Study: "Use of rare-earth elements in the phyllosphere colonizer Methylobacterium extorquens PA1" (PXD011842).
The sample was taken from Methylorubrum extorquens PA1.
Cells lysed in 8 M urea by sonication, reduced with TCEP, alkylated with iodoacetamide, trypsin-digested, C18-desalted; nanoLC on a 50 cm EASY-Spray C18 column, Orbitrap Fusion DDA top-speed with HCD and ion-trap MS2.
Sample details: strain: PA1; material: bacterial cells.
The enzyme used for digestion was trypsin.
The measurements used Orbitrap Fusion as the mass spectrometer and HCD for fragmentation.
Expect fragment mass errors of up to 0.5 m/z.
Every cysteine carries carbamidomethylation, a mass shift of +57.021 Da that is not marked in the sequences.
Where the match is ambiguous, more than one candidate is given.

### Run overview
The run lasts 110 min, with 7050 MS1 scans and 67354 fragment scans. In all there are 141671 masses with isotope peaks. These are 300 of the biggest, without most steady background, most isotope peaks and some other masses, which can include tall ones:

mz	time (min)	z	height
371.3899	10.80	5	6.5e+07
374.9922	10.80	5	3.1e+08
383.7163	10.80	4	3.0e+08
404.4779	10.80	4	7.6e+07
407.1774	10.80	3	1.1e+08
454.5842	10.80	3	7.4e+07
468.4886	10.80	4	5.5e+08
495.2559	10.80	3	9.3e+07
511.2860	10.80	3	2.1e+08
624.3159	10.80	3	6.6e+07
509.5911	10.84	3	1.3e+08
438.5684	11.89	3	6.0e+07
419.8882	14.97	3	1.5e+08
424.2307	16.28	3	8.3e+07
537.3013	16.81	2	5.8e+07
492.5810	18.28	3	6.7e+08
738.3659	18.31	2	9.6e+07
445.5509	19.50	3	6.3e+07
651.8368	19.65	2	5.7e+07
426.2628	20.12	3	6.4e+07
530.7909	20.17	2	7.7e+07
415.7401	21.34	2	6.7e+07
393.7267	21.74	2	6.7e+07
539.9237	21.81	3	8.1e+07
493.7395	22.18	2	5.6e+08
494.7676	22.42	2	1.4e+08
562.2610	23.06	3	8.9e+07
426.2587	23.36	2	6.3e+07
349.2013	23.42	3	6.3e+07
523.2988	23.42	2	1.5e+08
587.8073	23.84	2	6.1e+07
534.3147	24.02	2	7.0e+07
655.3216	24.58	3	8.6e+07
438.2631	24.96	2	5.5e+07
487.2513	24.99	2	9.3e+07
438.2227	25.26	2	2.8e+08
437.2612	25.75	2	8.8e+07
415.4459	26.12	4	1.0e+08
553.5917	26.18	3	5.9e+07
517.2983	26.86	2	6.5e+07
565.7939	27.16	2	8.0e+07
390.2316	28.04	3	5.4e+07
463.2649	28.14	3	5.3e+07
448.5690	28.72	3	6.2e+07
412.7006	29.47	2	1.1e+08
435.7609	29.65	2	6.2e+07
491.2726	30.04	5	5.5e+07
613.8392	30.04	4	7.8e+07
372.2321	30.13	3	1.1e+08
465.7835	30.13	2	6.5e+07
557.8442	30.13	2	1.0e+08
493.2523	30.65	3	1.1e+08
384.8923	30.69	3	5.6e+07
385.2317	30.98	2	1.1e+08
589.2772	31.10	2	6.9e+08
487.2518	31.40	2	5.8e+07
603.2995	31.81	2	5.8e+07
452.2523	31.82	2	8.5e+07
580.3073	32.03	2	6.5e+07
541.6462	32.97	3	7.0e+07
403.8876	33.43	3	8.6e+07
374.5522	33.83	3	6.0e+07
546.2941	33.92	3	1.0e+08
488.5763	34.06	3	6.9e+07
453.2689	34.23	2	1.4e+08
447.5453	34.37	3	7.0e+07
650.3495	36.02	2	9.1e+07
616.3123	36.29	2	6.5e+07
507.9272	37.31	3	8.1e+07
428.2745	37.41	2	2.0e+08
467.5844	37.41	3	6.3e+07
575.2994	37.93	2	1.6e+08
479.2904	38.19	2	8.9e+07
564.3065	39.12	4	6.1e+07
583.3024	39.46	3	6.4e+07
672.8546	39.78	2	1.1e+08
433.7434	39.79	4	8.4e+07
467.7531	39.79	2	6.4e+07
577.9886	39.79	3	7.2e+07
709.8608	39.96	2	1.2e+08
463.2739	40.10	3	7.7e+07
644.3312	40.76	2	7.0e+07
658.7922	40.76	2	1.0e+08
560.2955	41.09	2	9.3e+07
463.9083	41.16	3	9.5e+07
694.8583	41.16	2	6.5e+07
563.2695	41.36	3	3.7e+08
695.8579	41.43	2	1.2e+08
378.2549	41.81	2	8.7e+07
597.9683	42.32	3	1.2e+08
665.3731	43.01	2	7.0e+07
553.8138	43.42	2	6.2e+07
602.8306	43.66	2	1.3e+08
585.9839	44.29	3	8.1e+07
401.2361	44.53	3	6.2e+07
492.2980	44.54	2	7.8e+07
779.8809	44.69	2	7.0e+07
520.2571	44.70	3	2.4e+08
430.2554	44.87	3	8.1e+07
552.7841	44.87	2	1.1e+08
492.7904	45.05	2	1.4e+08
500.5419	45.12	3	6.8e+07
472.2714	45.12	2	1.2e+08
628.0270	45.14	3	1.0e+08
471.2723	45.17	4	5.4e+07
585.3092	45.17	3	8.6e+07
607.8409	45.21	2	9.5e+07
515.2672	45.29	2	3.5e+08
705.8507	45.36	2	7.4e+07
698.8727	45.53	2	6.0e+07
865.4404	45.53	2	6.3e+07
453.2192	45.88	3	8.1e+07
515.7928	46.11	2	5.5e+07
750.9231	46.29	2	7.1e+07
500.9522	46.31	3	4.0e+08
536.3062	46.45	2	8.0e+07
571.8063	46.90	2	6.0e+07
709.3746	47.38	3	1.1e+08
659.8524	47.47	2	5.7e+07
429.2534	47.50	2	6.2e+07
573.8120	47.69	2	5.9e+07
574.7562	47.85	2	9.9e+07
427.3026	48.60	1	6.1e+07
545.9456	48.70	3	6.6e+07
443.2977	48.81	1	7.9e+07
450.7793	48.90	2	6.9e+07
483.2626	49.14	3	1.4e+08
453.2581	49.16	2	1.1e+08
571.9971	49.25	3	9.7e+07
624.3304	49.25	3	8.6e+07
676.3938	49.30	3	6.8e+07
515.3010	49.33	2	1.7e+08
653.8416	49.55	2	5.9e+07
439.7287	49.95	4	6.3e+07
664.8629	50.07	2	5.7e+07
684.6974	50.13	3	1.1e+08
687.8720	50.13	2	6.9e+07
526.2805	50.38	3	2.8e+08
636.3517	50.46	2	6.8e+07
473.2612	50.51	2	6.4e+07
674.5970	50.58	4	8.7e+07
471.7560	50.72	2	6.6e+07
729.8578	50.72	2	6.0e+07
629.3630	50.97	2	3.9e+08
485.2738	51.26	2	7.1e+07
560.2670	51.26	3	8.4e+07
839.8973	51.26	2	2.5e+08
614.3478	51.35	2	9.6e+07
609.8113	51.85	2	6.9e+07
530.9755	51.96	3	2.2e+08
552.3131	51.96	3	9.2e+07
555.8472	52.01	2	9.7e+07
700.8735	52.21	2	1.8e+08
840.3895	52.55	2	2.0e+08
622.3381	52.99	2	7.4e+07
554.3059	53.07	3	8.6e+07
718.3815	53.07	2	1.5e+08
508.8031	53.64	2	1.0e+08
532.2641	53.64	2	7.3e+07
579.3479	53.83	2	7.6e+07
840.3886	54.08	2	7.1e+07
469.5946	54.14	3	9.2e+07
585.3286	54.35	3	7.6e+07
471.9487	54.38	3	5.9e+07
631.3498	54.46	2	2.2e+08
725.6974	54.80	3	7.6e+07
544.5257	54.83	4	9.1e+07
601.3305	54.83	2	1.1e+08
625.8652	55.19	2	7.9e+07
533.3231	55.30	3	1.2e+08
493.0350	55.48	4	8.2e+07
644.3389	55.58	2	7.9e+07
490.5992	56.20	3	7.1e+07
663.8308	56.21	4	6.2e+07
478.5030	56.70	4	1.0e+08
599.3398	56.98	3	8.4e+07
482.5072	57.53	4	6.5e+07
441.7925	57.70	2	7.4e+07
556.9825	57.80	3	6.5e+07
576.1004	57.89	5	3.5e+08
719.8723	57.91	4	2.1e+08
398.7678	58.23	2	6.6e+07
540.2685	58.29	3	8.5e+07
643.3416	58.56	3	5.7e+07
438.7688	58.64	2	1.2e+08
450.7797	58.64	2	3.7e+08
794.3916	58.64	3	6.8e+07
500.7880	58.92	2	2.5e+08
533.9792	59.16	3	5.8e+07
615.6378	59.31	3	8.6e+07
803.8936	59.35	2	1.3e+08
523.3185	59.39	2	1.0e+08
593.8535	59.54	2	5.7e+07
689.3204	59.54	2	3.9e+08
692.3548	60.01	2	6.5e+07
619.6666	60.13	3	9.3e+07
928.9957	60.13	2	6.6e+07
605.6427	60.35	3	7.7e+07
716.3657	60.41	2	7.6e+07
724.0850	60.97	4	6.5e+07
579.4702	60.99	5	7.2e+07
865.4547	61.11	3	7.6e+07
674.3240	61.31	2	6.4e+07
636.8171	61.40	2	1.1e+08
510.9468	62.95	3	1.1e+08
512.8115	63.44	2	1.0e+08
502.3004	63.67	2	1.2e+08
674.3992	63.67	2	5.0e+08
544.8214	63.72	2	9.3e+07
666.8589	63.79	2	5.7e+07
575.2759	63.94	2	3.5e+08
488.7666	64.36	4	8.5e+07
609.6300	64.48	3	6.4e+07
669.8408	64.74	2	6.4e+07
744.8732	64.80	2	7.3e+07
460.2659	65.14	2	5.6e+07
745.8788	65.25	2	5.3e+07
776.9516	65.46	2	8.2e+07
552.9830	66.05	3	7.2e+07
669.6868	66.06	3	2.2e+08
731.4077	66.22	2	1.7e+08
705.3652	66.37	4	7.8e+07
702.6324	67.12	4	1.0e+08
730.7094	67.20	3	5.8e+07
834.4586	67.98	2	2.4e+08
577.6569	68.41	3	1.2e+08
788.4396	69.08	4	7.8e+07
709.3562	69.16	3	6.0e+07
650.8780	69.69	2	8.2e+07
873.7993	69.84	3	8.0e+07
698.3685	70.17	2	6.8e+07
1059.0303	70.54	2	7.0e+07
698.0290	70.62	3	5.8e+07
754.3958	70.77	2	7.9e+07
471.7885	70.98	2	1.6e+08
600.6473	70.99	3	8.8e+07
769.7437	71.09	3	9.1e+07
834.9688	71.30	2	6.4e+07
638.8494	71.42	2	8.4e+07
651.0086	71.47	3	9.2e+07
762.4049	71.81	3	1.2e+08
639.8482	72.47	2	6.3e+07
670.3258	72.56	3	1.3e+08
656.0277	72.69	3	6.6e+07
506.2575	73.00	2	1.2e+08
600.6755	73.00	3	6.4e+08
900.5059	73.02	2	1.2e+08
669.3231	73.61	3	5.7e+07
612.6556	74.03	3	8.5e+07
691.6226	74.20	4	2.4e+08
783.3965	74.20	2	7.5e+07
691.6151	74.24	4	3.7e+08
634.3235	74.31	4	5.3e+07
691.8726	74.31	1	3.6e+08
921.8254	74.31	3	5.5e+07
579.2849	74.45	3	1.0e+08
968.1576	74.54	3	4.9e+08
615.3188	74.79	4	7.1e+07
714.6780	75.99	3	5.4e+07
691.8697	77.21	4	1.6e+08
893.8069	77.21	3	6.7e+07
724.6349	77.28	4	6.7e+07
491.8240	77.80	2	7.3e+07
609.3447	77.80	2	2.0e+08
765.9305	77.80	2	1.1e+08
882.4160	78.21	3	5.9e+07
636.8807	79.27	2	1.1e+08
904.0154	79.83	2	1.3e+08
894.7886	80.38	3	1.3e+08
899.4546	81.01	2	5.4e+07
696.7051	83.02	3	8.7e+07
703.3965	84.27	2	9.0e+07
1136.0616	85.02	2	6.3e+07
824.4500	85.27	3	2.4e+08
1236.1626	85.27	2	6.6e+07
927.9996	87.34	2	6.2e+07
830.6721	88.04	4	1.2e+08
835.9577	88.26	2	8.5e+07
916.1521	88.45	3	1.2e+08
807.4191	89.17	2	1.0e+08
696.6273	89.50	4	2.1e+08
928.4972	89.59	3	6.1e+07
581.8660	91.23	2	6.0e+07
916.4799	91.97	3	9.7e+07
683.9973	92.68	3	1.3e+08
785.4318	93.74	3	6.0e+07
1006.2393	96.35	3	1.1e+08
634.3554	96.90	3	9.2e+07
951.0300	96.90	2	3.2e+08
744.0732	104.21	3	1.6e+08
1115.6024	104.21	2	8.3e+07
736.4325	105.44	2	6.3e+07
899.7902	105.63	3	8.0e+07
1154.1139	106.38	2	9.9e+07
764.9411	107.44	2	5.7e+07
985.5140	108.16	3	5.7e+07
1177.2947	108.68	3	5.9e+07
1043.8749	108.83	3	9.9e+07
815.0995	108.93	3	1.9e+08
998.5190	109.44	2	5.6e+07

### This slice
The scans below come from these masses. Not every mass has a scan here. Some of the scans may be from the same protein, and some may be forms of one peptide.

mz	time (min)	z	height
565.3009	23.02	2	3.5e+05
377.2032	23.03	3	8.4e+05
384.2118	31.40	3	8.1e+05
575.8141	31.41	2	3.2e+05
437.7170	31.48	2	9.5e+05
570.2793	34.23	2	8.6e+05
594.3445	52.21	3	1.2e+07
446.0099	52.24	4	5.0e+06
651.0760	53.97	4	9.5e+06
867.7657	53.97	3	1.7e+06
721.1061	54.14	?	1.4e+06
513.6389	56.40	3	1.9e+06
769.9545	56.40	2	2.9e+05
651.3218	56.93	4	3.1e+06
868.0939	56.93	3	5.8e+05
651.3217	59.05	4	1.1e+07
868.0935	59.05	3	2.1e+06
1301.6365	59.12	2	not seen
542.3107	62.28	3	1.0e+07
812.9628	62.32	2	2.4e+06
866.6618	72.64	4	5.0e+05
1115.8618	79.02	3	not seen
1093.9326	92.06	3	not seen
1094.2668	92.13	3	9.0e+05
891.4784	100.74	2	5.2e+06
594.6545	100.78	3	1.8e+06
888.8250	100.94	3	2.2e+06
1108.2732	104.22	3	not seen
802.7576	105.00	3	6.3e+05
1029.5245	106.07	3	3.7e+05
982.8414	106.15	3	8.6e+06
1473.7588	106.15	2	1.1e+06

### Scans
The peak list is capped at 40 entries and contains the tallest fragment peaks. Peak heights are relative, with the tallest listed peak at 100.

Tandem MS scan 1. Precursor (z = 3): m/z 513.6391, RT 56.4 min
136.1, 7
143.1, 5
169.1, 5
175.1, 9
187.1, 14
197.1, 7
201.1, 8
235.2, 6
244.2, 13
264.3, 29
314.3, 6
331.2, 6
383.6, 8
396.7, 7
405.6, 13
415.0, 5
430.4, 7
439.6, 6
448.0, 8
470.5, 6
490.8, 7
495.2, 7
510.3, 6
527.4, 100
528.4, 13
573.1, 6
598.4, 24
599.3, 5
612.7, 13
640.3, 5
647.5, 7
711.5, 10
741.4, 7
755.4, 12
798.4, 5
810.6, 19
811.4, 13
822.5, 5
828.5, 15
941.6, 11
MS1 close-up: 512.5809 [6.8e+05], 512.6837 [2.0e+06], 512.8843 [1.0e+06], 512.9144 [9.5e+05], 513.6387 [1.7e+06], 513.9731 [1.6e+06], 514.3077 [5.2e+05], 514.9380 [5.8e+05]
Best match: LRAEGLTSLAPVVGR
Conf.: high
Could also be: none
Protein: Dihydroorotate dehydrogenase (quinone) (pyrD, B7KZJ5, Methylorubrum extorquens)
Peak labels: y1 at 175.1, y3 at 331.2, y4 at 430.4, y6 at 598.4, y7 at 711.5, y8 at 798.4, b6 at 640.3, b7 at 741.4, b8 at 828.5, b8++ at 415.0, b9 at 941.6, y3-NH3 at 314.3, b8-H2O at 810.6, b5++ or y5++ at 264.3, y5 or b5 at 527.4, y6 iso1 at 599.3, b8-H2O iso1 at 811.4

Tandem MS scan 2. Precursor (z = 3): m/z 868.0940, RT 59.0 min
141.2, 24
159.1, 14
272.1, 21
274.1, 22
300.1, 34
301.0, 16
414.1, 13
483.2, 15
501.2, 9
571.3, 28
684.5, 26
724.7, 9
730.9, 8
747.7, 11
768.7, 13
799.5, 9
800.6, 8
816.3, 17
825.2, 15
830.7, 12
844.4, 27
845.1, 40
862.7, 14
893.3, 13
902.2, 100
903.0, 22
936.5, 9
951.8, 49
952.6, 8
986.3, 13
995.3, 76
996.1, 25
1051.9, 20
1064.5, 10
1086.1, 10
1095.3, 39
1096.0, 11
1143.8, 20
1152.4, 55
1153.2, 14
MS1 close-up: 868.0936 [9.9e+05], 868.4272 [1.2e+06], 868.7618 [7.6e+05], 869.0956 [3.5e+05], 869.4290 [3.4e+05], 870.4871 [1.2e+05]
Best match: IWNSLSVN[Deamidated]GHSDQVQHDLPAEVR
Conf.: medium
Could also be: IWNSLSVNGHSDQ[Deamidated]VQHDLPAEVR [very low]
Protein: Regulatory protein PhyR (phyR, A0A1S1P885, Methylorubrum extorquens)
Peak labels, taking the likeliest candidate: y2 at 274.1, y5 at 571.3, y6 at 684.5, y7 at 799.5, y8 at 936.5, y9 at 1064.5, y13++ at 747.7, y14++ at 816.3, y15++ at 844.4, y17++ at 951.8, y18++ at 995.3, y19++ at 1051.9, y20++ at 1095.3, y21++ at 1152.4, y21+++ at 768.7, y22+++ at 830.7, b2 at 300.1, b3 at 414.1, b4 at 501.2, y20-H2O++ at 1086.1, b4-H2O at 483.2, a2 at 272.1, y16++ or b16++ at 902.2, immonium W at 159.1

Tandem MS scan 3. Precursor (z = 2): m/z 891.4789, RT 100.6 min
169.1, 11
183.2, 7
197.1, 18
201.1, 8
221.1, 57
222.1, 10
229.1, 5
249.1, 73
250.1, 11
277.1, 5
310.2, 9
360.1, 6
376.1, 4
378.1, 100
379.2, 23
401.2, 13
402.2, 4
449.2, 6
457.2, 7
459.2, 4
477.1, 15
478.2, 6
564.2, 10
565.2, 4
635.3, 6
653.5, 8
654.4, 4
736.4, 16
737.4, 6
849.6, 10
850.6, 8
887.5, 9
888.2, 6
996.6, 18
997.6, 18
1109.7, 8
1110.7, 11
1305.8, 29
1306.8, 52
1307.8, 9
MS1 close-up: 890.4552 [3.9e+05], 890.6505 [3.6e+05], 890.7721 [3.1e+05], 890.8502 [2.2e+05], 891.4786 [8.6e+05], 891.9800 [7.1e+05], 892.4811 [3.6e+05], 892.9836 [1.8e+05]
Best match: TFEVPVIFITAYPER
Conf.: high
Could also be: none
Protein: Regulatory protein PhyR (phyR, A0A1S1P885, Methylorubrum extorquens)
Peak labels: y3 at 401.2, y4 at 564.2, y5 at 635.3, y6 at 736.4, y7 at 849.6, y8 at 996.6, y9 at 1109.7, y11 at 1305.8, y11++ at 653.5, b2 at 249.1, b3 at 378.1, b4 at 477.1, b3-H2O at 360.1, b4-H2O at 459.2, a2 at 221.1, a4 at 449.2, b3 iso1 at 379.2, y3 iso1 at 402.2, b4 iso1 at 478.2, y4 iso1 at 565.2, y6 iso1 at 737.4

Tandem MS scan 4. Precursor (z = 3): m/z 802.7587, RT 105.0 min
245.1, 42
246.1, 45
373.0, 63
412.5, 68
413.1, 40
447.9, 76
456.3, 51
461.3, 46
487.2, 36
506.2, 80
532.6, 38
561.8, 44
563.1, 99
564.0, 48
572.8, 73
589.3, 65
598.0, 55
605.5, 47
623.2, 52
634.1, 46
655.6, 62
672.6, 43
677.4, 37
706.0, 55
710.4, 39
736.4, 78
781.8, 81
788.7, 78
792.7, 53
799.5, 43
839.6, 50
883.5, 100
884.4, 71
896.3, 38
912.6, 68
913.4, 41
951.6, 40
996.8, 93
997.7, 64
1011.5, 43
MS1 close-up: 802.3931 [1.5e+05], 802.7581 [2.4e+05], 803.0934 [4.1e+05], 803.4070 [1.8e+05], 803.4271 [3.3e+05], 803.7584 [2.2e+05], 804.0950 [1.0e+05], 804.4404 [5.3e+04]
Best match: no confident match

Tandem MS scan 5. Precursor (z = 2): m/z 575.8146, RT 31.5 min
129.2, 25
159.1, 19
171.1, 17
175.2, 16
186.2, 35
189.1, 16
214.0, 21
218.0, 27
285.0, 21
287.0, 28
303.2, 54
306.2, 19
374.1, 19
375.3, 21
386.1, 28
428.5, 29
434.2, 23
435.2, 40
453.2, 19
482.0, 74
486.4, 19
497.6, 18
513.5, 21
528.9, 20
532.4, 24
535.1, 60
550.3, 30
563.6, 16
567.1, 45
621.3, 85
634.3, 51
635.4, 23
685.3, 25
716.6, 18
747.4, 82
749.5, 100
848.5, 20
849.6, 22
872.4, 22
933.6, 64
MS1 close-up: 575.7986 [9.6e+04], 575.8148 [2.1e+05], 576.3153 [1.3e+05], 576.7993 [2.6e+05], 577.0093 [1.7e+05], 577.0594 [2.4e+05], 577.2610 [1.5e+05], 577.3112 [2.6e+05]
Best match: STNVKADLFR
Conf.: high
Could also be: none
Protein: Regulatory protein PhyR (phyR, A0A1S1P885, Methylorubrum extorquens)
Peak labels: y1 at 175.2, y3 at 435.2, y4 at 550.3, y5 at 621.3, y6 at 749.5, y6++ at 375.3, y7 at 848.5, y8++ at 482.0, y9++ at 532.4, b2 at 189.1, b3 at 303.2, b2-H2O at 171.1, b3-H2O at 285.0, a4 at 374.1, precursor-H2O++ at 567.1

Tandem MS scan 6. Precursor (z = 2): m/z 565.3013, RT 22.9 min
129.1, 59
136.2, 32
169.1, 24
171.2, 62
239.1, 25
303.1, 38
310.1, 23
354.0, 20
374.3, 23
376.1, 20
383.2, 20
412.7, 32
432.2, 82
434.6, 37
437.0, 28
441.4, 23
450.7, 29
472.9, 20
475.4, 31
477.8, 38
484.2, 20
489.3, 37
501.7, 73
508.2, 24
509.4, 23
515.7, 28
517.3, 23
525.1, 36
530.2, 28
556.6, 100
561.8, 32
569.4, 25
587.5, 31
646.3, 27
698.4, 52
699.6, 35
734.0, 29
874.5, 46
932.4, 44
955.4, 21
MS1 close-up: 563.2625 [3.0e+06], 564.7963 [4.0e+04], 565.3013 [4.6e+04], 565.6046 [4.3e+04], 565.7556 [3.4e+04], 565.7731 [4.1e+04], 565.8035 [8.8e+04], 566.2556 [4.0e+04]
Best match: VRDLVDEAGR
Conf.: high
Could also be: none
Protein: Regulatory protein PhyR (phyR, A0A1S1P885, Methylorubrum extorquens)
Peak labels: y3 at 303.1, y4 at 432.2, y6 at 646.3, y8 at 874.5, b4 at 484.2, b6 at 698.4, b9 at 955.4, y5-NH3 at 530.2, b2-NH3 at 239.1, precursor-H2O++ at 556.6

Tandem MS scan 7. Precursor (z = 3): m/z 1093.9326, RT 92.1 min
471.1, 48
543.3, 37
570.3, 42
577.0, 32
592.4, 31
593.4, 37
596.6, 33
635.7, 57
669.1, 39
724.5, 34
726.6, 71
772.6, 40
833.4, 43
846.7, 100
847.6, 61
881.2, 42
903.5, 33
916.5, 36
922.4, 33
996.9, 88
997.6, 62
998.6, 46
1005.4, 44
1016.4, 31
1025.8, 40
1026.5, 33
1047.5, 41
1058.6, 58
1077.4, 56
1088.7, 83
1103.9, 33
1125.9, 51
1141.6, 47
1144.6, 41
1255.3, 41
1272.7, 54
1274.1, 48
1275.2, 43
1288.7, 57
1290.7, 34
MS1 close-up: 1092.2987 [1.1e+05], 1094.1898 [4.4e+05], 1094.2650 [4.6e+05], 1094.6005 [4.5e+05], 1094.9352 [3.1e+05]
Best match: IASESKRPGLILADIQLADGSSGLDAVNDLLK
Conf.: fairly high
Could also be: none
Protein: Regulatory protein PhyR (phyR, A0A1S1P885, Methylorubrum extorquens)
Peak labels: y11 at 1144.6, y13 at 1288.7, b11++ at 577.0, b13++ at 669.1, b14++ at 726.6, b17++ at 903.5, b19++ at 996.9, b26++ at 1290.7, y7 or b7 at 772.6

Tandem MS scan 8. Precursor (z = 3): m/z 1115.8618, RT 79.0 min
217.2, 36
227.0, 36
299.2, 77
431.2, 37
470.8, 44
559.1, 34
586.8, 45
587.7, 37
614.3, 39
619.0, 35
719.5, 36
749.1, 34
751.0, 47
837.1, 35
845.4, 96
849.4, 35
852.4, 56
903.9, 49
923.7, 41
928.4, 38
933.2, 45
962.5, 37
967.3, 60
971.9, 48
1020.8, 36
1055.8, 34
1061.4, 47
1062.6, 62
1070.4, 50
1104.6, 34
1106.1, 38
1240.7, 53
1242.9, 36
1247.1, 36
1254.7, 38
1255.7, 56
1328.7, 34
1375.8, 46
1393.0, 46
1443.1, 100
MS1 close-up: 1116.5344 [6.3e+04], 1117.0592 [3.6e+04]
Best match: no reliable match

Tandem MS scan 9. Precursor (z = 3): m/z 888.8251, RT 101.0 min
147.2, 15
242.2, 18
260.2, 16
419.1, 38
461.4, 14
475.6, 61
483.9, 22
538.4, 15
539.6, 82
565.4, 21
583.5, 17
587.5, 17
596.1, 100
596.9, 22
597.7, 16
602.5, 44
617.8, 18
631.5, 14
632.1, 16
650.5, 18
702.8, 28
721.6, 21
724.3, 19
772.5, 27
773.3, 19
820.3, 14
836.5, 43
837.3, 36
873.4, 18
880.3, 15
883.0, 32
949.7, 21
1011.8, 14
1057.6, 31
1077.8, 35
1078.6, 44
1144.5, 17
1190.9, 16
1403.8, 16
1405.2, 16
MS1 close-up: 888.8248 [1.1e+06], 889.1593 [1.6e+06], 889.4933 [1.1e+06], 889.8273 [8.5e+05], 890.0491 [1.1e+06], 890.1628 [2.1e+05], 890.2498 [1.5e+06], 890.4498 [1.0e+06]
Best match: RPGLILADIQLADGSSGLDAVNDLLK
Conf.: high
Could also be: none
Protein: Regulatory protein PhyR (phyR, A0A1S1P885, Methylorubrum extorquens)
Peak labels: y1 at 147.2, y2 at 260.2, y5 at 602.5, y7 at 772.5, y10 at 1057.6, y14 at 1403.8, y14++ at 702.8, b6 at 650.5, b7 at 721.6, b8 at 836.5, b8++ at 419.1, b9 at 949.7, b9++ at 475.6, b10 at 1077.8, b10++ at 539.6, b11 at 1190.9, b11++ at 596.1, b12++ at 631.5, y2-H2O at 242.2, precursor-H2O+++ at 883.0

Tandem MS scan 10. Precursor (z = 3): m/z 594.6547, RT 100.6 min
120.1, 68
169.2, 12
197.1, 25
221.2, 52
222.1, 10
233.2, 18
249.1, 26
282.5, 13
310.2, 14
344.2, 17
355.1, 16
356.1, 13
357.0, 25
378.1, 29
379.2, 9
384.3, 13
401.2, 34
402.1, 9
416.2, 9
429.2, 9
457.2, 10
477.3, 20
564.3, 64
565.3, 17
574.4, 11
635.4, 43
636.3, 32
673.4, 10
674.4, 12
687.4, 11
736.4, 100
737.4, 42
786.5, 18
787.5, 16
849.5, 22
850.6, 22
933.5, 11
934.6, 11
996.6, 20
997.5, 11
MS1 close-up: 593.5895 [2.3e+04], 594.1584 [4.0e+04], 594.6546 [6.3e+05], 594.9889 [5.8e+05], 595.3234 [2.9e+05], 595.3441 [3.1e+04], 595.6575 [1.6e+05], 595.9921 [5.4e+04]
The same neutral mass as scan 3, at another charge and at about the same time. Recurring here: that scan's b3, b4, y3, y4, y5, y6, y7 and y8.
Best match: TFEVPVIFITAYPER
Conf.: high
Could also be: none
Protein: Regulatory protein PhyR (phyR, A0A1S1P885, Methylorubrum extorquens)
Peak labels: y3 at 401.2, y4 at 564.3, y5 at 635.4, y6 at 736.4, y7 at 849.5, y8 at 996.6, b2 at 249.1, b3 at 378.1, b4 at 477.3, b6 at 673.4, b7 at 786.5, b8 at 933.5, y3-NH3 at 384.3, a2 at 221.2, b5 or b10++ at 574.4, immonium F at 120.1, b3 iso1 at 379.2, y3 iso1 at 402.1, y4 iso1 at 565.3, y6 iso1 at 737.4, y8 iso1 at 997.5

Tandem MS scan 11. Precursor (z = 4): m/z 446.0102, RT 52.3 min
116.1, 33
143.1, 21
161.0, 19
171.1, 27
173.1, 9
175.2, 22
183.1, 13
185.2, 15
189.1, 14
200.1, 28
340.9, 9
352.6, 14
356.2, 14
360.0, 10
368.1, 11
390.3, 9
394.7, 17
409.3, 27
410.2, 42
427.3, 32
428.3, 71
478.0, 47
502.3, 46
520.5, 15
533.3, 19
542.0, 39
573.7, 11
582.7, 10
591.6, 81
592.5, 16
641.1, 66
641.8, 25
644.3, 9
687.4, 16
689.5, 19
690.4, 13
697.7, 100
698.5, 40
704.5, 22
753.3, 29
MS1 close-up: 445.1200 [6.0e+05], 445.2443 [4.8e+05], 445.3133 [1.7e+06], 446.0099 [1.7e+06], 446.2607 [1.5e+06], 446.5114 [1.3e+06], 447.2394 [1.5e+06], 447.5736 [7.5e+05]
Best match: STAQLVVQHLPYLRR
Conf.: high
Could also be: none
Protein: Regulatory protein PhyR (phyR, A0A1S1P885, Methylorubrum extorquens)
Peak labels: y1 at 175.2, y5 at 704.5, y6++ at 409.3, y7++ at 478.0, y8++ at 542.0, y9++ at 591.6, y9+++ at 394.7, y10++ at 641.1, y11++ at 697.7, b2 at 189.1, y5-NH3 at 687.4, b2-H2O at 171.1, a2 at 161.0

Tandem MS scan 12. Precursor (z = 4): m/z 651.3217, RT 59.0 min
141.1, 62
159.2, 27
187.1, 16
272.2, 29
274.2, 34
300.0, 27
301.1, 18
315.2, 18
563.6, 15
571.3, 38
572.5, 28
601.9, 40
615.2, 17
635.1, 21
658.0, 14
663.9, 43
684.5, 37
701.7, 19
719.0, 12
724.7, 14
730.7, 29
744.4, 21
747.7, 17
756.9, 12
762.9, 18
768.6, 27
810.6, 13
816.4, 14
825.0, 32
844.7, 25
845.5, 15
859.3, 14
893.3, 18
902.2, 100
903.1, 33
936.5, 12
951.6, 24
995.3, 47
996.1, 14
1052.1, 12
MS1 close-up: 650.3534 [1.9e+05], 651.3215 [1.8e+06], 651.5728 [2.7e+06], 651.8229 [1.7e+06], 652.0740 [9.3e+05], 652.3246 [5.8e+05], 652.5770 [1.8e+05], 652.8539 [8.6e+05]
Best match: IWNSLSVN[Deamidated]GHSDQVQHDLPAEVR
Conf.: low
Could also be: IWNSLSVNGHSDQVQ[Deamidated]HDLPAEVR [very low]; IWNSLSVNGHSDQ[Deamidated]VQHDLPAEVR [very low]
Protein: Regulatory protein PhyR (phyR, A0A1S1P885, Methylorubrum extorquens), if the peptide is right
Peak labels, taking the likeliest candidate: y2 at 274.2, y5 at 571.3, y6 at 684.5, y8 at 936.5, y13++ at 747.7, y14++ at 816.4, y15++ at 844.7, y15+++ at 563.6, y16++ at 902.2, y16+++ at 601.9, y18++ at 995.3, y18+++ at 663.9, y19+++ at 701.7, y20+++ at 730.7, y21+++ at 768.6, b2 at 300.0, b15-H2O++ at 825.0, a2 at 272.2, immonium W at 159.2

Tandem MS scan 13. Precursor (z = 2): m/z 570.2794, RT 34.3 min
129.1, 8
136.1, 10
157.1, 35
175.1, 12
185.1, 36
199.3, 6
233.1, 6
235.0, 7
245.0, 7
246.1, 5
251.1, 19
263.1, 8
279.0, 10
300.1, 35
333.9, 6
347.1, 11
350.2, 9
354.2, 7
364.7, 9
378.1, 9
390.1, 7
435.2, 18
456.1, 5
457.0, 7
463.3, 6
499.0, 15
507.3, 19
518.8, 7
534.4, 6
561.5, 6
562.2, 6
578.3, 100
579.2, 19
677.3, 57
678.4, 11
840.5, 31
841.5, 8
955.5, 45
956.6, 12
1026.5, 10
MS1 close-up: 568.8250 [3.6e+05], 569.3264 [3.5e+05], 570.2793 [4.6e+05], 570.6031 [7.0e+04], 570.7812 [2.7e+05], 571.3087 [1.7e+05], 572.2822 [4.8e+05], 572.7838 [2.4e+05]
Best match: LADYVACTAR
Conf.: high
Could also be: none
Protein: Dihydroorotate dehydrogenase (quinone) (pyrD, B7KZJ5, Methylorubrum extorquens)
Peak labels: y1 at 175.1, y2 at 246.1, y3 at 347.1, y4 at 507.3, y5 at 578.3, y6 at 677.3, y7 at 840.5, y8 at 955.5, y9 at 1026.5, b2 at 185.1, b3 at 300.1, b4 at 463.3, b5 at 562.2, a4 at 435.2, a2 or y1-H2O at 157.1, immonium Y at 136.1, y5 iso1 at 579.2, y6 iso1 at 678.4, y7 iso1 at 841.5, y8 iso1 at 956.6

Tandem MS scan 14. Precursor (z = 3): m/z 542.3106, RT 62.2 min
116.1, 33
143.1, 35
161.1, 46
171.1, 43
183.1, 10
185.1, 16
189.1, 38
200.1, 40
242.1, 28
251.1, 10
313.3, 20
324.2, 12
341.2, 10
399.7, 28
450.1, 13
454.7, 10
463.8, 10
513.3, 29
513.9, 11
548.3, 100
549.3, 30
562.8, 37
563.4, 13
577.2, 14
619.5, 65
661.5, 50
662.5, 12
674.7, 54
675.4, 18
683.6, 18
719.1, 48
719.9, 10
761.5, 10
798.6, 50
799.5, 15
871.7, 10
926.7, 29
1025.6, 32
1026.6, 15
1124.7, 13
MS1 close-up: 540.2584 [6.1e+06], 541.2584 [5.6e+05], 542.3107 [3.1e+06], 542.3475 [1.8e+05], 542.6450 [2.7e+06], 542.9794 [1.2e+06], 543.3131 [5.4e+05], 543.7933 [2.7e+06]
Relative to scan 11, the neutral mass is about 156.10 Da lighter. Recurring here: scan 11's b2. Shifted by that mass, divided by the ion's charge: scan 11's y5 to 548.3 (y4 here), y7++ to 399.7 (y6++ here), y8++ to 463.8 (y7++ here), y9++ to 513.3 (y8++ here), y10++ to 562.8 (y9++ here).
Best match: STAQLVVQHLPYLR
Conf.: high
Could also be: none
Protein: Regulatory protein PhyR (phyR, A0A1S1P885, Methylorubrum extorquens)
Peak labels: y4 at 548.3, y5 at 661.5, y6 at 798.6, y6++ at 399.7, y7 at 926.7, y7++ at 463.8, y8 at 1025.6, y8++ at 513.3, y9 at 1124.7, y9++ at 562.8, y10++ at 619.5, y11++ at 683.6, y12++ at 719.1, b2 at 189.1, b2-H2O at 171.1, b3-H2O at 242.1, b7-H2O++ at 341.2, a2 at 161.1, y4 iso1 at 549.3, y5 iso1 at 662.5, y6 iso1 at 799.5, y8 iso1 at 1026.6

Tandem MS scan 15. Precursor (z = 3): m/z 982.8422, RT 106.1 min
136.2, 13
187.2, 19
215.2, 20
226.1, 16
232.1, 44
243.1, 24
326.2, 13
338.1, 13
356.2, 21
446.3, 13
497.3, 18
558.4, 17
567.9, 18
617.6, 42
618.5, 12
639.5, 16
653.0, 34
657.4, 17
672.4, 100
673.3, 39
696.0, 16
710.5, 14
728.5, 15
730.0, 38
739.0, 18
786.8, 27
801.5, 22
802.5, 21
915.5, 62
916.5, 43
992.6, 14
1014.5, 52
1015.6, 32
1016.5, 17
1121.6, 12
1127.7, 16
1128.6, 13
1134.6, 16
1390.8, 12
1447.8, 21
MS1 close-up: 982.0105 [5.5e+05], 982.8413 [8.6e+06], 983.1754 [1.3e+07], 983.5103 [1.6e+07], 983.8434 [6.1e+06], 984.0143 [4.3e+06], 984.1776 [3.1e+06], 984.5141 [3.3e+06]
Best match: ALTGSQVAGDAYVAATLETLVNEPETLGR
Conf.: fairly high
Could also be: none
Protein: Regulatory protein PhyR (phyR, A0A1S1P885, Methylorubrum extorquens)
Peak labels: y2 at 232.1, y4 at 446.3, y6 at 672.4, y7 at 801.5, y8 at 915.5, y9 at 1014.5, y10 at 1127.7, b6 at 558.4, b7 at 657.4, b8 at 728.5, b12 at 1134.6, b12++ at 567.9, b13++ at 617.6, b14++ at 653.0, b16++ at 739.0, b4-NH3 at 326.2, b8-H2O at 710.5, b16-H2O++ at 730.0, y14++ or b17-H2O++ at 786.8, immonium Y at 136.2, y6 iso1 at 673.3, y8 iso1 at 916.5, y9 iso1 at 1015.6, y10 iso1 at 1128.6

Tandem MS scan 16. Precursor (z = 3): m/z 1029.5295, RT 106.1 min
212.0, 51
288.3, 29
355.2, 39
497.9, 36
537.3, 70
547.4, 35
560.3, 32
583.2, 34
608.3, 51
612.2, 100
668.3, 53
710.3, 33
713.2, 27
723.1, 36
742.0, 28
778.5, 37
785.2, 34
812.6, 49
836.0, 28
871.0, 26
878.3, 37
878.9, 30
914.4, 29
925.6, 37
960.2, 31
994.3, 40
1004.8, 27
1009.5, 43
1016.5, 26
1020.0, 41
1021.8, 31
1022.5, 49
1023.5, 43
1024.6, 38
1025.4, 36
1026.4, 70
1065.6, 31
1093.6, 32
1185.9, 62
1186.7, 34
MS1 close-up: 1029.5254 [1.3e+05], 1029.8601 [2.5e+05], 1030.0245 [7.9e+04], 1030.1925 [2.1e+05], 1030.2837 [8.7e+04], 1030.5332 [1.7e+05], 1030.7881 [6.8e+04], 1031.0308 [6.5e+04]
Best match: RPPADDASLAVELFGQSFPNPVGLAAGFDK
Conf.: fairly high
Could also be: none
Protein: a variant or close relative of Dihydroorotate dehydrogenase (quinone) (pyrD, B7KZJ5, Methylorubrum extorquens)
Peak labels: y6 at 608.3, y8 at 778.5, y12 at 1185.9, b4++ at 212.0, b10++ at 497.9, b11 at 1093.6, b11++ at 547.4, b14++ at 742.0, b17++ at 878.3, y5 or b5 at 537.3, y12 iso1 at 1186.7

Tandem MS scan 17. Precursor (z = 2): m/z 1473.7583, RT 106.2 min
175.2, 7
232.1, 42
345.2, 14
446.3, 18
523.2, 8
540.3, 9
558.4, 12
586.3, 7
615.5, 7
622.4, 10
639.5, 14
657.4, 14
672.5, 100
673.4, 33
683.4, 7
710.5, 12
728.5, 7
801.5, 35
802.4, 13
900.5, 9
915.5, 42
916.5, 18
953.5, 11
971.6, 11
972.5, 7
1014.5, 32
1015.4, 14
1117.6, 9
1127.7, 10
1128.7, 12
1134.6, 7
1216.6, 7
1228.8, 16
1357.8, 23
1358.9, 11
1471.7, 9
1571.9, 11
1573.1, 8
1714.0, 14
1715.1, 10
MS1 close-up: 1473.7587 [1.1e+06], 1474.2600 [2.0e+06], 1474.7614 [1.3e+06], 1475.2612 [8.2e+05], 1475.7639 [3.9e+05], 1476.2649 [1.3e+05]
The same neutral mass as scan 15, at another charge and at about the same time. Recurring here: scan 15's b12, y2, y4, y6, y7, y8, y9 and y10.
Best match: ALTGSQVAGDAYVAATLETLVNEPETLGR
Conf.: high
Could also be: none
Protein: Regulatory protein PhyR (phyR, A0A1S1P885, Methylorubrum extorquens)
Peak labels: y1 at 175.2, y2 at 232.1, y3 at 345.2, y4 at 446.3, y6 at 672.5, y7 at 801.5, y8 at 915.5, y9 at 1014.5, y10 at 1127.7, y11 at 1228.8, y12 at 1357.8, y14 at 1571.9, y16 at 1714.0, b6 at 558.4, b7 at 657.4, b8 at 728.5, b10 at 900.5, b11 at 971.6, b12 at 1134.6, b6-H2O at 540.3, b7-H2O at 639.5, b8-H2O at 710.5, b11-H2O at 953.5, b12-NH3 at 1117.6, b13-NH3 at 1216.6, y6 iso1 at 673.4, y7 iso1 at 802.4, y8 iso1 at 916.5, b11 iso1 at 972.5, y9 iso1 at 1015.4, y12 iso1 at 1358.9, y16 iso1 at 1715.1

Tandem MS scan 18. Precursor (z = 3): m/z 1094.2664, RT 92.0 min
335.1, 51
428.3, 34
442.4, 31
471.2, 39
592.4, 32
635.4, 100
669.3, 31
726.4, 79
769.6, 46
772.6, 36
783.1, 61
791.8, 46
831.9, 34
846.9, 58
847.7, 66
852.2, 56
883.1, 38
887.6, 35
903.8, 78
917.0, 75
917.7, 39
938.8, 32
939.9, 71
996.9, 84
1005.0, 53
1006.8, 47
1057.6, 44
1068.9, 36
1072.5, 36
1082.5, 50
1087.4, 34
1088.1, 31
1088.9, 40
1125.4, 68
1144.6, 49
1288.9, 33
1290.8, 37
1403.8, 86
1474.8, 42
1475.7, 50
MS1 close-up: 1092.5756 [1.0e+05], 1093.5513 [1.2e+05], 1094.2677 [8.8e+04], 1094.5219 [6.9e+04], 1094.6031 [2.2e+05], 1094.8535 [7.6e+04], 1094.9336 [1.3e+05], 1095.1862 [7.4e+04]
Best match: IASESKRPGLILADIQLADGSSGLDAVNDLLK at M+1
Conf.: fairly high
Could also be: none
Protein: Regulatory protein PhyR (phyR, A0A1S1P885, Methylorubrum extorquens)
Peak labels: y8 at 887.6, y10 at 1057.6, y11 at 1144.6, y13 at 1288.9, y14 at 1403.8, y15 at 1474.8, b14++ at 726.4, b15++ at 783.1, b16++ at 846.9, b17++ at 903.8, b19++ at 996.9, b21++ at 1068.9, y7 or b7 at 772.6, precursor-H2O+++ at 1088.1

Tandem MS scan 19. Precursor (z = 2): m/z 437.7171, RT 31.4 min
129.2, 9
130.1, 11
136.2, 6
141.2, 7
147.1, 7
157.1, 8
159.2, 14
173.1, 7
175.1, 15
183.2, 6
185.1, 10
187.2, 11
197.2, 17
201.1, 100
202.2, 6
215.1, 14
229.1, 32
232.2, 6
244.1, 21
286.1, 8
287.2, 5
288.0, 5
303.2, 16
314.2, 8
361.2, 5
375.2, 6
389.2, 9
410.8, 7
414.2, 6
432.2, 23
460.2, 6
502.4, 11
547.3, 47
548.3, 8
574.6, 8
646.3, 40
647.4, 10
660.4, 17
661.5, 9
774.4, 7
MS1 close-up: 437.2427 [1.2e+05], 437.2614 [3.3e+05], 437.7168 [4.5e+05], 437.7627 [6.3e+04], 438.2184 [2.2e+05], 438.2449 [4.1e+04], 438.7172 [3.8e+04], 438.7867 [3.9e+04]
Relative to scan 6, the neutral mass is about 255.17 Da lighter. The peaks in common include that scan's y3, y4 and y6. Moved by the same mass: that scan's b4 to 229.1 (b2 here).
Best match: DLVDEAGR
Conf.: high
Could also be: none
Protein: Regulatory protein PhyR (phyR, A0A1S1P885, Methylorubrum extorquens)
Peak labels: y1 at 175.1, y2 at 232.2, y3 at 303.2, y4 at 432.2, y5 at 547.3, y6 at 646.3, b2 at 229.1, y1-H2O at 157.1, y2-NH3 at 215.1, y3-NH3 at 286.1, y4-H2O at 414.2, a2 at 201.1, y5 iso1 at 548.3, y6 iso1 at 647.4

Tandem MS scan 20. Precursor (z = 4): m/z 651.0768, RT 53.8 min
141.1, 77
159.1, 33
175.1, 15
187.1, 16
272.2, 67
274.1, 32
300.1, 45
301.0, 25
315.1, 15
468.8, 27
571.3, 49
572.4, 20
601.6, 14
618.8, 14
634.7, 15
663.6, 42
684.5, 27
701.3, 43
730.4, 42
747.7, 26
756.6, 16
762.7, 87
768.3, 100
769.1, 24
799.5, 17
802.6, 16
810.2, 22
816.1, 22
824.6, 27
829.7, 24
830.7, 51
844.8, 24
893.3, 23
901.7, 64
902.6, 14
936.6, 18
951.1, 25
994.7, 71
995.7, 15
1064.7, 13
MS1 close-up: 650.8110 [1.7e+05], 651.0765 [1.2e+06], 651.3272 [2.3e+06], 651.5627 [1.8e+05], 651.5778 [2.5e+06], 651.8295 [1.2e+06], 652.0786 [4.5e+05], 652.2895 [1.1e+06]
Best match: IWNSLSVNGHSDQVQHDLPAEVR
Conf.: high
Could also be: none
Protein: Regulatory protein PhyR (phyR, A0A1S1P885, Methylorubrum extorquens)
Peak labels: y1 at 175.1, y2 at 274.1, y5 at 571.3, y8 at 936.6, y8++ at 468.8, y13++ at 747.7, y14++ at 816.1, y15++ at 844.8, y17++ at 951.1, y18++ at 994.7, y18+++ at 663.6, y20+++ at 730.4, y21+++ at 768.3, b2 at 300.1, b6 at 701.3, b19++ at 1064.7, a2 at 272.2, b16+++ or y16+++ at 601.6, b16++ or y16++ at 901.7, immonium W at 159.1, y5 iso1 at 572.4

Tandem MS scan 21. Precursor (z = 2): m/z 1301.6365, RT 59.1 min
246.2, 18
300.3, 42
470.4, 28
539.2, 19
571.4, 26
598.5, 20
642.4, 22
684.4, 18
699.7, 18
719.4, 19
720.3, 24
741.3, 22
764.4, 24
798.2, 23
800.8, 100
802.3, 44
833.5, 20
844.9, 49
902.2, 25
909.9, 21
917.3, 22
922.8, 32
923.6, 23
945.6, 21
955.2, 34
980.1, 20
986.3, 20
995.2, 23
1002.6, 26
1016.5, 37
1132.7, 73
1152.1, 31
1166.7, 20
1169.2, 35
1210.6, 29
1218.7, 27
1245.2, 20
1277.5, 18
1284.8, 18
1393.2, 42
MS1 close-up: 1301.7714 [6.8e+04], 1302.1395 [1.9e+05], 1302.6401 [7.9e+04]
Compared with scan 20, the neutral mass is about 0.98 Da heavier. Recurring here: scan 20's b2, y5, y15++ and y18++.
Best match: IWNSLSVN[Deamidated]GHSDQVQHDLPAEVR
Conf.: medium
Could also be: IWNSLSVNGHSDQ[Deamidated]VQHDLPAEVR [very low]; IWN[Deamidated]SLSVNGHSDQVQHDLPAEVR [very low]
Protein: Regulatory protein PhyR (phyR, A0A1S1P885, Methylorubrum extorquens)
Peak labels, taking the likeliest candidate: y5 at 571.4, y15++ at 844.9, y16++ at 902.2, y18++ at 995.2, y21++ at 1152.1, y22++ at 1245.2, b2 at 300.3, b7 at 800.8, b18++ at 1016.5, y18-H2O++ at 986.3, y6 or b6-NH3 at 684.4

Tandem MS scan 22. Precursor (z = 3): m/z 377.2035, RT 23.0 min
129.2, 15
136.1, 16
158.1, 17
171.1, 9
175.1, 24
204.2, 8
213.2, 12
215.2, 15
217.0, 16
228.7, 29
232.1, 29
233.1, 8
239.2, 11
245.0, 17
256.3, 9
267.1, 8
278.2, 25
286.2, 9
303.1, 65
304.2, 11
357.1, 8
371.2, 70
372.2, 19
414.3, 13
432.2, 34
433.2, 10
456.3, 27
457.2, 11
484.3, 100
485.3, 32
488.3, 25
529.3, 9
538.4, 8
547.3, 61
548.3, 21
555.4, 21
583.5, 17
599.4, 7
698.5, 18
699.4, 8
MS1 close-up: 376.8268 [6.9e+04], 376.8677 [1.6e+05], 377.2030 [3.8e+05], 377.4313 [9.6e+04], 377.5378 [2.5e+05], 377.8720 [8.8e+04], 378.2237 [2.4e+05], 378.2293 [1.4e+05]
The same neutral mass as scan 6, at another charge and at about the same time. Shared peaks include scan 6's b4, b6, y3 and y4.
Best match: VRDLVDEAGR
Conf.: high
Could also be: none
Protein: Regulatory protein PhyR (phyR, A0A1S1P885, Methylorubrum extorquens)
Peak labels: y1 at 175.1, y2 at 232.1, y3 at 303.1, y4 at 432.2, y5 at 547.3, b2 at 256.3, b3 at 371.2, b4 at 484.3, b5 at 583.5, b6 at 698.5, y3-NH3 at 286.2, y5-H2O at 529.3, b7++ or y4-H2O at 414.3, b3 iso1 at 372.2, y4 iso1 at 433.2, b4 iso1 at 485.3, y5 iso1 at 548.3, b6 iso1 at 699.4

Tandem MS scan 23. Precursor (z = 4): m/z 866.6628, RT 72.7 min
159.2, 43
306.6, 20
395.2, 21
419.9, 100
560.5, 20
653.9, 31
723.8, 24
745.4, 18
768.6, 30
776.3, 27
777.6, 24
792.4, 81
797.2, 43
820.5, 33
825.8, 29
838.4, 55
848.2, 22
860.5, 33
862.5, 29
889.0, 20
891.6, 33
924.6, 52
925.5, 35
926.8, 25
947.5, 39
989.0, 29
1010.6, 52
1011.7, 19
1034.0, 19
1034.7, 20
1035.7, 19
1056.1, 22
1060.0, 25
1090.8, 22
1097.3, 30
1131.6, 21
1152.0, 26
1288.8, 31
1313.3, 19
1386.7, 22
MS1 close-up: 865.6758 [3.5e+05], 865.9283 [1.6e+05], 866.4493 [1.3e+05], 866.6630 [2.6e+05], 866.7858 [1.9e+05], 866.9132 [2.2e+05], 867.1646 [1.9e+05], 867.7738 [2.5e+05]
Best match: IALHGAEPVSWQVDDREYLWSGDPEHWNR at M+1
Conf.: fairly high
Could also be: none
Protein: Aldose 1-epimerase family protein (KEC54_14785, A0AAX3W8V1, Methylorubrum extorquens)
Peak labels: y4++ at 306.6, y6 at 838.4, y6++ at 419.9, y8 at 1010.6, y9 at 1097.3, y18++ at 1152.0, y22+++ at 924.6, y26+++ at 1056.1, b8++ at 395.2, b18++ at 1034.0, b19++ at 1090.8, b23++ at 1313.3, immonium W at 159.2, y8 iso1 at 1011.7

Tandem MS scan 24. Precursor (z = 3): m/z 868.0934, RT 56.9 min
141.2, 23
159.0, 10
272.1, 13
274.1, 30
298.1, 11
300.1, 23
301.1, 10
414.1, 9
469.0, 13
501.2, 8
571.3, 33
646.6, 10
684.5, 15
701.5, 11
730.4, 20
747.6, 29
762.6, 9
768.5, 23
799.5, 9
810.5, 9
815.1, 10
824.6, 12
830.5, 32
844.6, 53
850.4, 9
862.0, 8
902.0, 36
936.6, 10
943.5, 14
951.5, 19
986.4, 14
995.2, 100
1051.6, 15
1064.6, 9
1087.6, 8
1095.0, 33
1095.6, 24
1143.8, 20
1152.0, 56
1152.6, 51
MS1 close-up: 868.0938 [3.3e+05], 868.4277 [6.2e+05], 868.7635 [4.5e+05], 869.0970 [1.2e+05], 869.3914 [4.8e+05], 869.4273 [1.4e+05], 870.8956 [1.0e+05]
Compared with scan 20, the neutral mass is about 0.98 Da heavier. The peaks in common include scan 20's y2, y5, y8, y8++, y13++, y15++, y20+++ and y21+++.
Best match: IWNSLSVN[Deamidated]GHSDQVQHDLPAEVR
Conf.: fairly high
Could also be: none
Protein: Regulatory protein PhyR (phyR, A0A1S1P885, Methylorubrum extorquens)
Peak labels: y2 at 274.1, y5 at 571.3, y6 at 684.5, y7 at 799.5, y8 at 936.6, y8++ at 469.0, y9 at 1064.6, y11++ at 646.6, y13++ at 747.6, y15++ at 844.6, y16++ at 902.0, y18++ at 995.2, y19++ at 1051.6, y20++ at 1095.0, y20+++ at 730.4, y21++ at 1152.0, y21+++ at 768.5, y22+++ at 830.5, b2 at 300.1, b3 at 414.1, b4 at 501.2, a2 at 272.1, b6 or y19+++ at 701.5, precursor-H2O+++ at 862.0, immonium W at 159.0

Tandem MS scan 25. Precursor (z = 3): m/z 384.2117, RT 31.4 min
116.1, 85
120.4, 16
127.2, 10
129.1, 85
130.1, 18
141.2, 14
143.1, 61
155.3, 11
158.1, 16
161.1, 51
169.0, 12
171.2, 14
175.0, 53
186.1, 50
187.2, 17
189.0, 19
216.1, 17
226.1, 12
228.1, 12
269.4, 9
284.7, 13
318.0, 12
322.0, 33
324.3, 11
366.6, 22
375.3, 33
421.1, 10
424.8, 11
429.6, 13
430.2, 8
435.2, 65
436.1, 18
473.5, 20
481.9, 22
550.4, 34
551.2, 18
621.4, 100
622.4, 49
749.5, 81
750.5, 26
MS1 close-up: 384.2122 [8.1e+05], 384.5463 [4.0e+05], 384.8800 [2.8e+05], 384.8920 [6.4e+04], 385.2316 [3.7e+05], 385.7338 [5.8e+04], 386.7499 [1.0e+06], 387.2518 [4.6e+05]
Same neutral mass as scan 5, in a different charge state and at about the same time. Recurring here: scan 5's b2, y1, y3, y4, y5, y6, y6++ and y8++.
Best match: STNVKADLFR
Conf.: high
Could also be: none
Protein: Regulatory protein PhyR (phyR, A0A1S1P885, Methylorubrum extorquens)
Peak labels: y1 at 175.0, y2 at 322.0, y3 at 435.2, y4 at 550.4, y5 at 621.4, y6 at 749.5, y6++ at 375.3, y7++ at 424.8, y8++ at 481.9, b2 at 189.0, y1-NH3 at 158.1, a2 at 161.1, y3 iso1 at 436.1, y5 iso1 at 622.4, y6 iso1 at 750.5

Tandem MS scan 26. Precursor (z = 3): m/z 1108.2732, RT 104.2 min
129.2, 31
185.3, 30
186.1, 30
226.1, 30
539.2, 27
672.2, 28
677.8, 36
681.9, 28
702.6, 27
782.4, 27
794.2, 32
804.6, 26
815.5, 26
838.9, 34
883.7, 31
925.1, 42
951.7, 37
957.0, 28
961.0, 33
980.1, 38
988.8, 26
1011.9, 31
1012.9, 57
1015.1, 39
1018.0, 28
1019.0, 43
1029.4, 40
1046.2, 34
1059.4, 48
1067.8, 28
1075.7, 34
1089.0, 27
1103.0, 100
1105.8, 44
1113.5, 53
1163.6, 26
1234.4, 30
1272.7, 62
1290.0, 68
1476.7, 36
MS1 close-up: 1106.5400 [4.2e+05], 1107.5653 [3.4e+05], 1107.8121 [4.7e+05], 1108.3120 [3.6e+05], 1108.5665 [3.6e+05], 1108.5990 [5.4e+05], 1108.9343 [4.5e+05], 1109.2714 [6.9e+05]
Best match: none found

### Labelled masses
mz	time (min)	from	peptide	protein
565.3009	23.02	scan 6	VRDLVDEAGR	phyR
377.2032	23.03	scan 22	VRDLVDEAGR	phyR
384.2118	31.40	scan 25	STNVKADLFR	phyR
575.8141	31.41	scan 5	STNVKADLFR	phyR
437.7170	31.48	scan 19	DLVDEAGR	phyR
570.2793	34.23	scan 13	LADYVACTAR	pyrD
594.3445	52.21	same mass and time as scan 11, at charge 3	STAQLVVQHLPYLRR	phyR
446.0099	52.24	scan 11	STAQLVVQHLPYLRR	phyR
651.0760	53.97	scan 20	IWNSLSVNGHSDQVQHDLPAEVR	phyR
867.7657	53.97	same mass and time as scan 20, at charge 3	IWNSLSVNGHSDQVQHDLPAEVR	phyR
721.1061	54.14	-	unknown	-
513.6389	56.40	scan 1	LRAEGLTSLAPVVGR	pyrD
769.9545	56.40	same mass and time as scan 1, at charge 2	LRAEGLTSLAPVVGR	pyrD
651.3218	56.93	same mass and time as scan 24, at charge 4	IWNSLSVN[Deamidated]GHSDQVQHDLPAEVR	phyR
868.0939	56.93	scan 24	IWNSLSVN[Deamidated]GHSDQVQHDLPAEVR	phyR
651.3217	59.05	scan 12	IWNSLSVN[Deamidated]GHSDQVQHDLPAEVR (only a guess)	phyR, if the peptide is right
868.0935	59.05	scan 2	IWNSLSVN[Deamidated]GHSDQVQHDLPAEVR (site uncertain)	phyR
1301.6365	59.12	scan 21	IWNSLSVN[Deamidated]GHSDQVQHDLPAEVR (site uncertain)	phyR
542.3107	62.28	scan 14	STAQLVVQHLPYLR	phyR
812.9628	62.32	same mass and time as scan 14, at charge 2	STAQLVVQHLPYLR	phyR
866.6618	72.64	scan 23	IALHGAEPVSWQVDDREYLWSGDPEHWNR at M+1	Aldose 1-epimerase family protein (A0AAX3W8V1)
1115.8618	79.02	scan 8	unknown	-
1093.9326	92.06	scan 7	IASESKRPGLILADIQLADGSSGLDAVNDLLK	phyR
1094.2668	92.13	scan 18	IASESKRPGLILADIQLADGSSGLDAVNDLLK at M+1	phyR
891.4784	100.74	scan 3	TFEVPVIFITAYPER	phyR
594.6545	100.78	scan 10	TFEVPVIFITAYPER	phyR
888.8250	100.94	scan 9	RPGLILADIQLADGSSGLDAVNDLLK	phyR
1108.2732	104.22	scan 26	unknown	-
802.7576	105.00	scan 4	unknown	-
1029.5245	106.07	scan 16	RPPADDASLAVELFGQSFPNPVGLAAGFDK	a variant or close relative of pyrD
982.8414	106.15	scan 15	ALTGSQVAGDAYVAATLETLVNEPETLGR	phyR
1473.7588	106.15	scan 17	ALTGSQVAGDAYVAATLETLVNEPETLGR	phyR

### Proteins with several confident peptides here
- Scans 1, 13 and 16: 3 peptides of Dihydroorotate dehydrogenase (quinone) (pyrD, B7KZJ5, Methylorubrum extorquens) or of its close relatives.
- Scans 2, 3, 5, 6, 7, 9, 10, 11, 14, 15, 17, 18, 19, 20, 21, 22, 24 and 25: 10 peptides of Regulatory protein PhyR (phyR, A0A1S1P885, Methylorubrum extorquens). These scans cover residues 2-16, 20-58, 63-85, 121-130 and 177-223 of its 267 residues. Scan 12 may belong here too.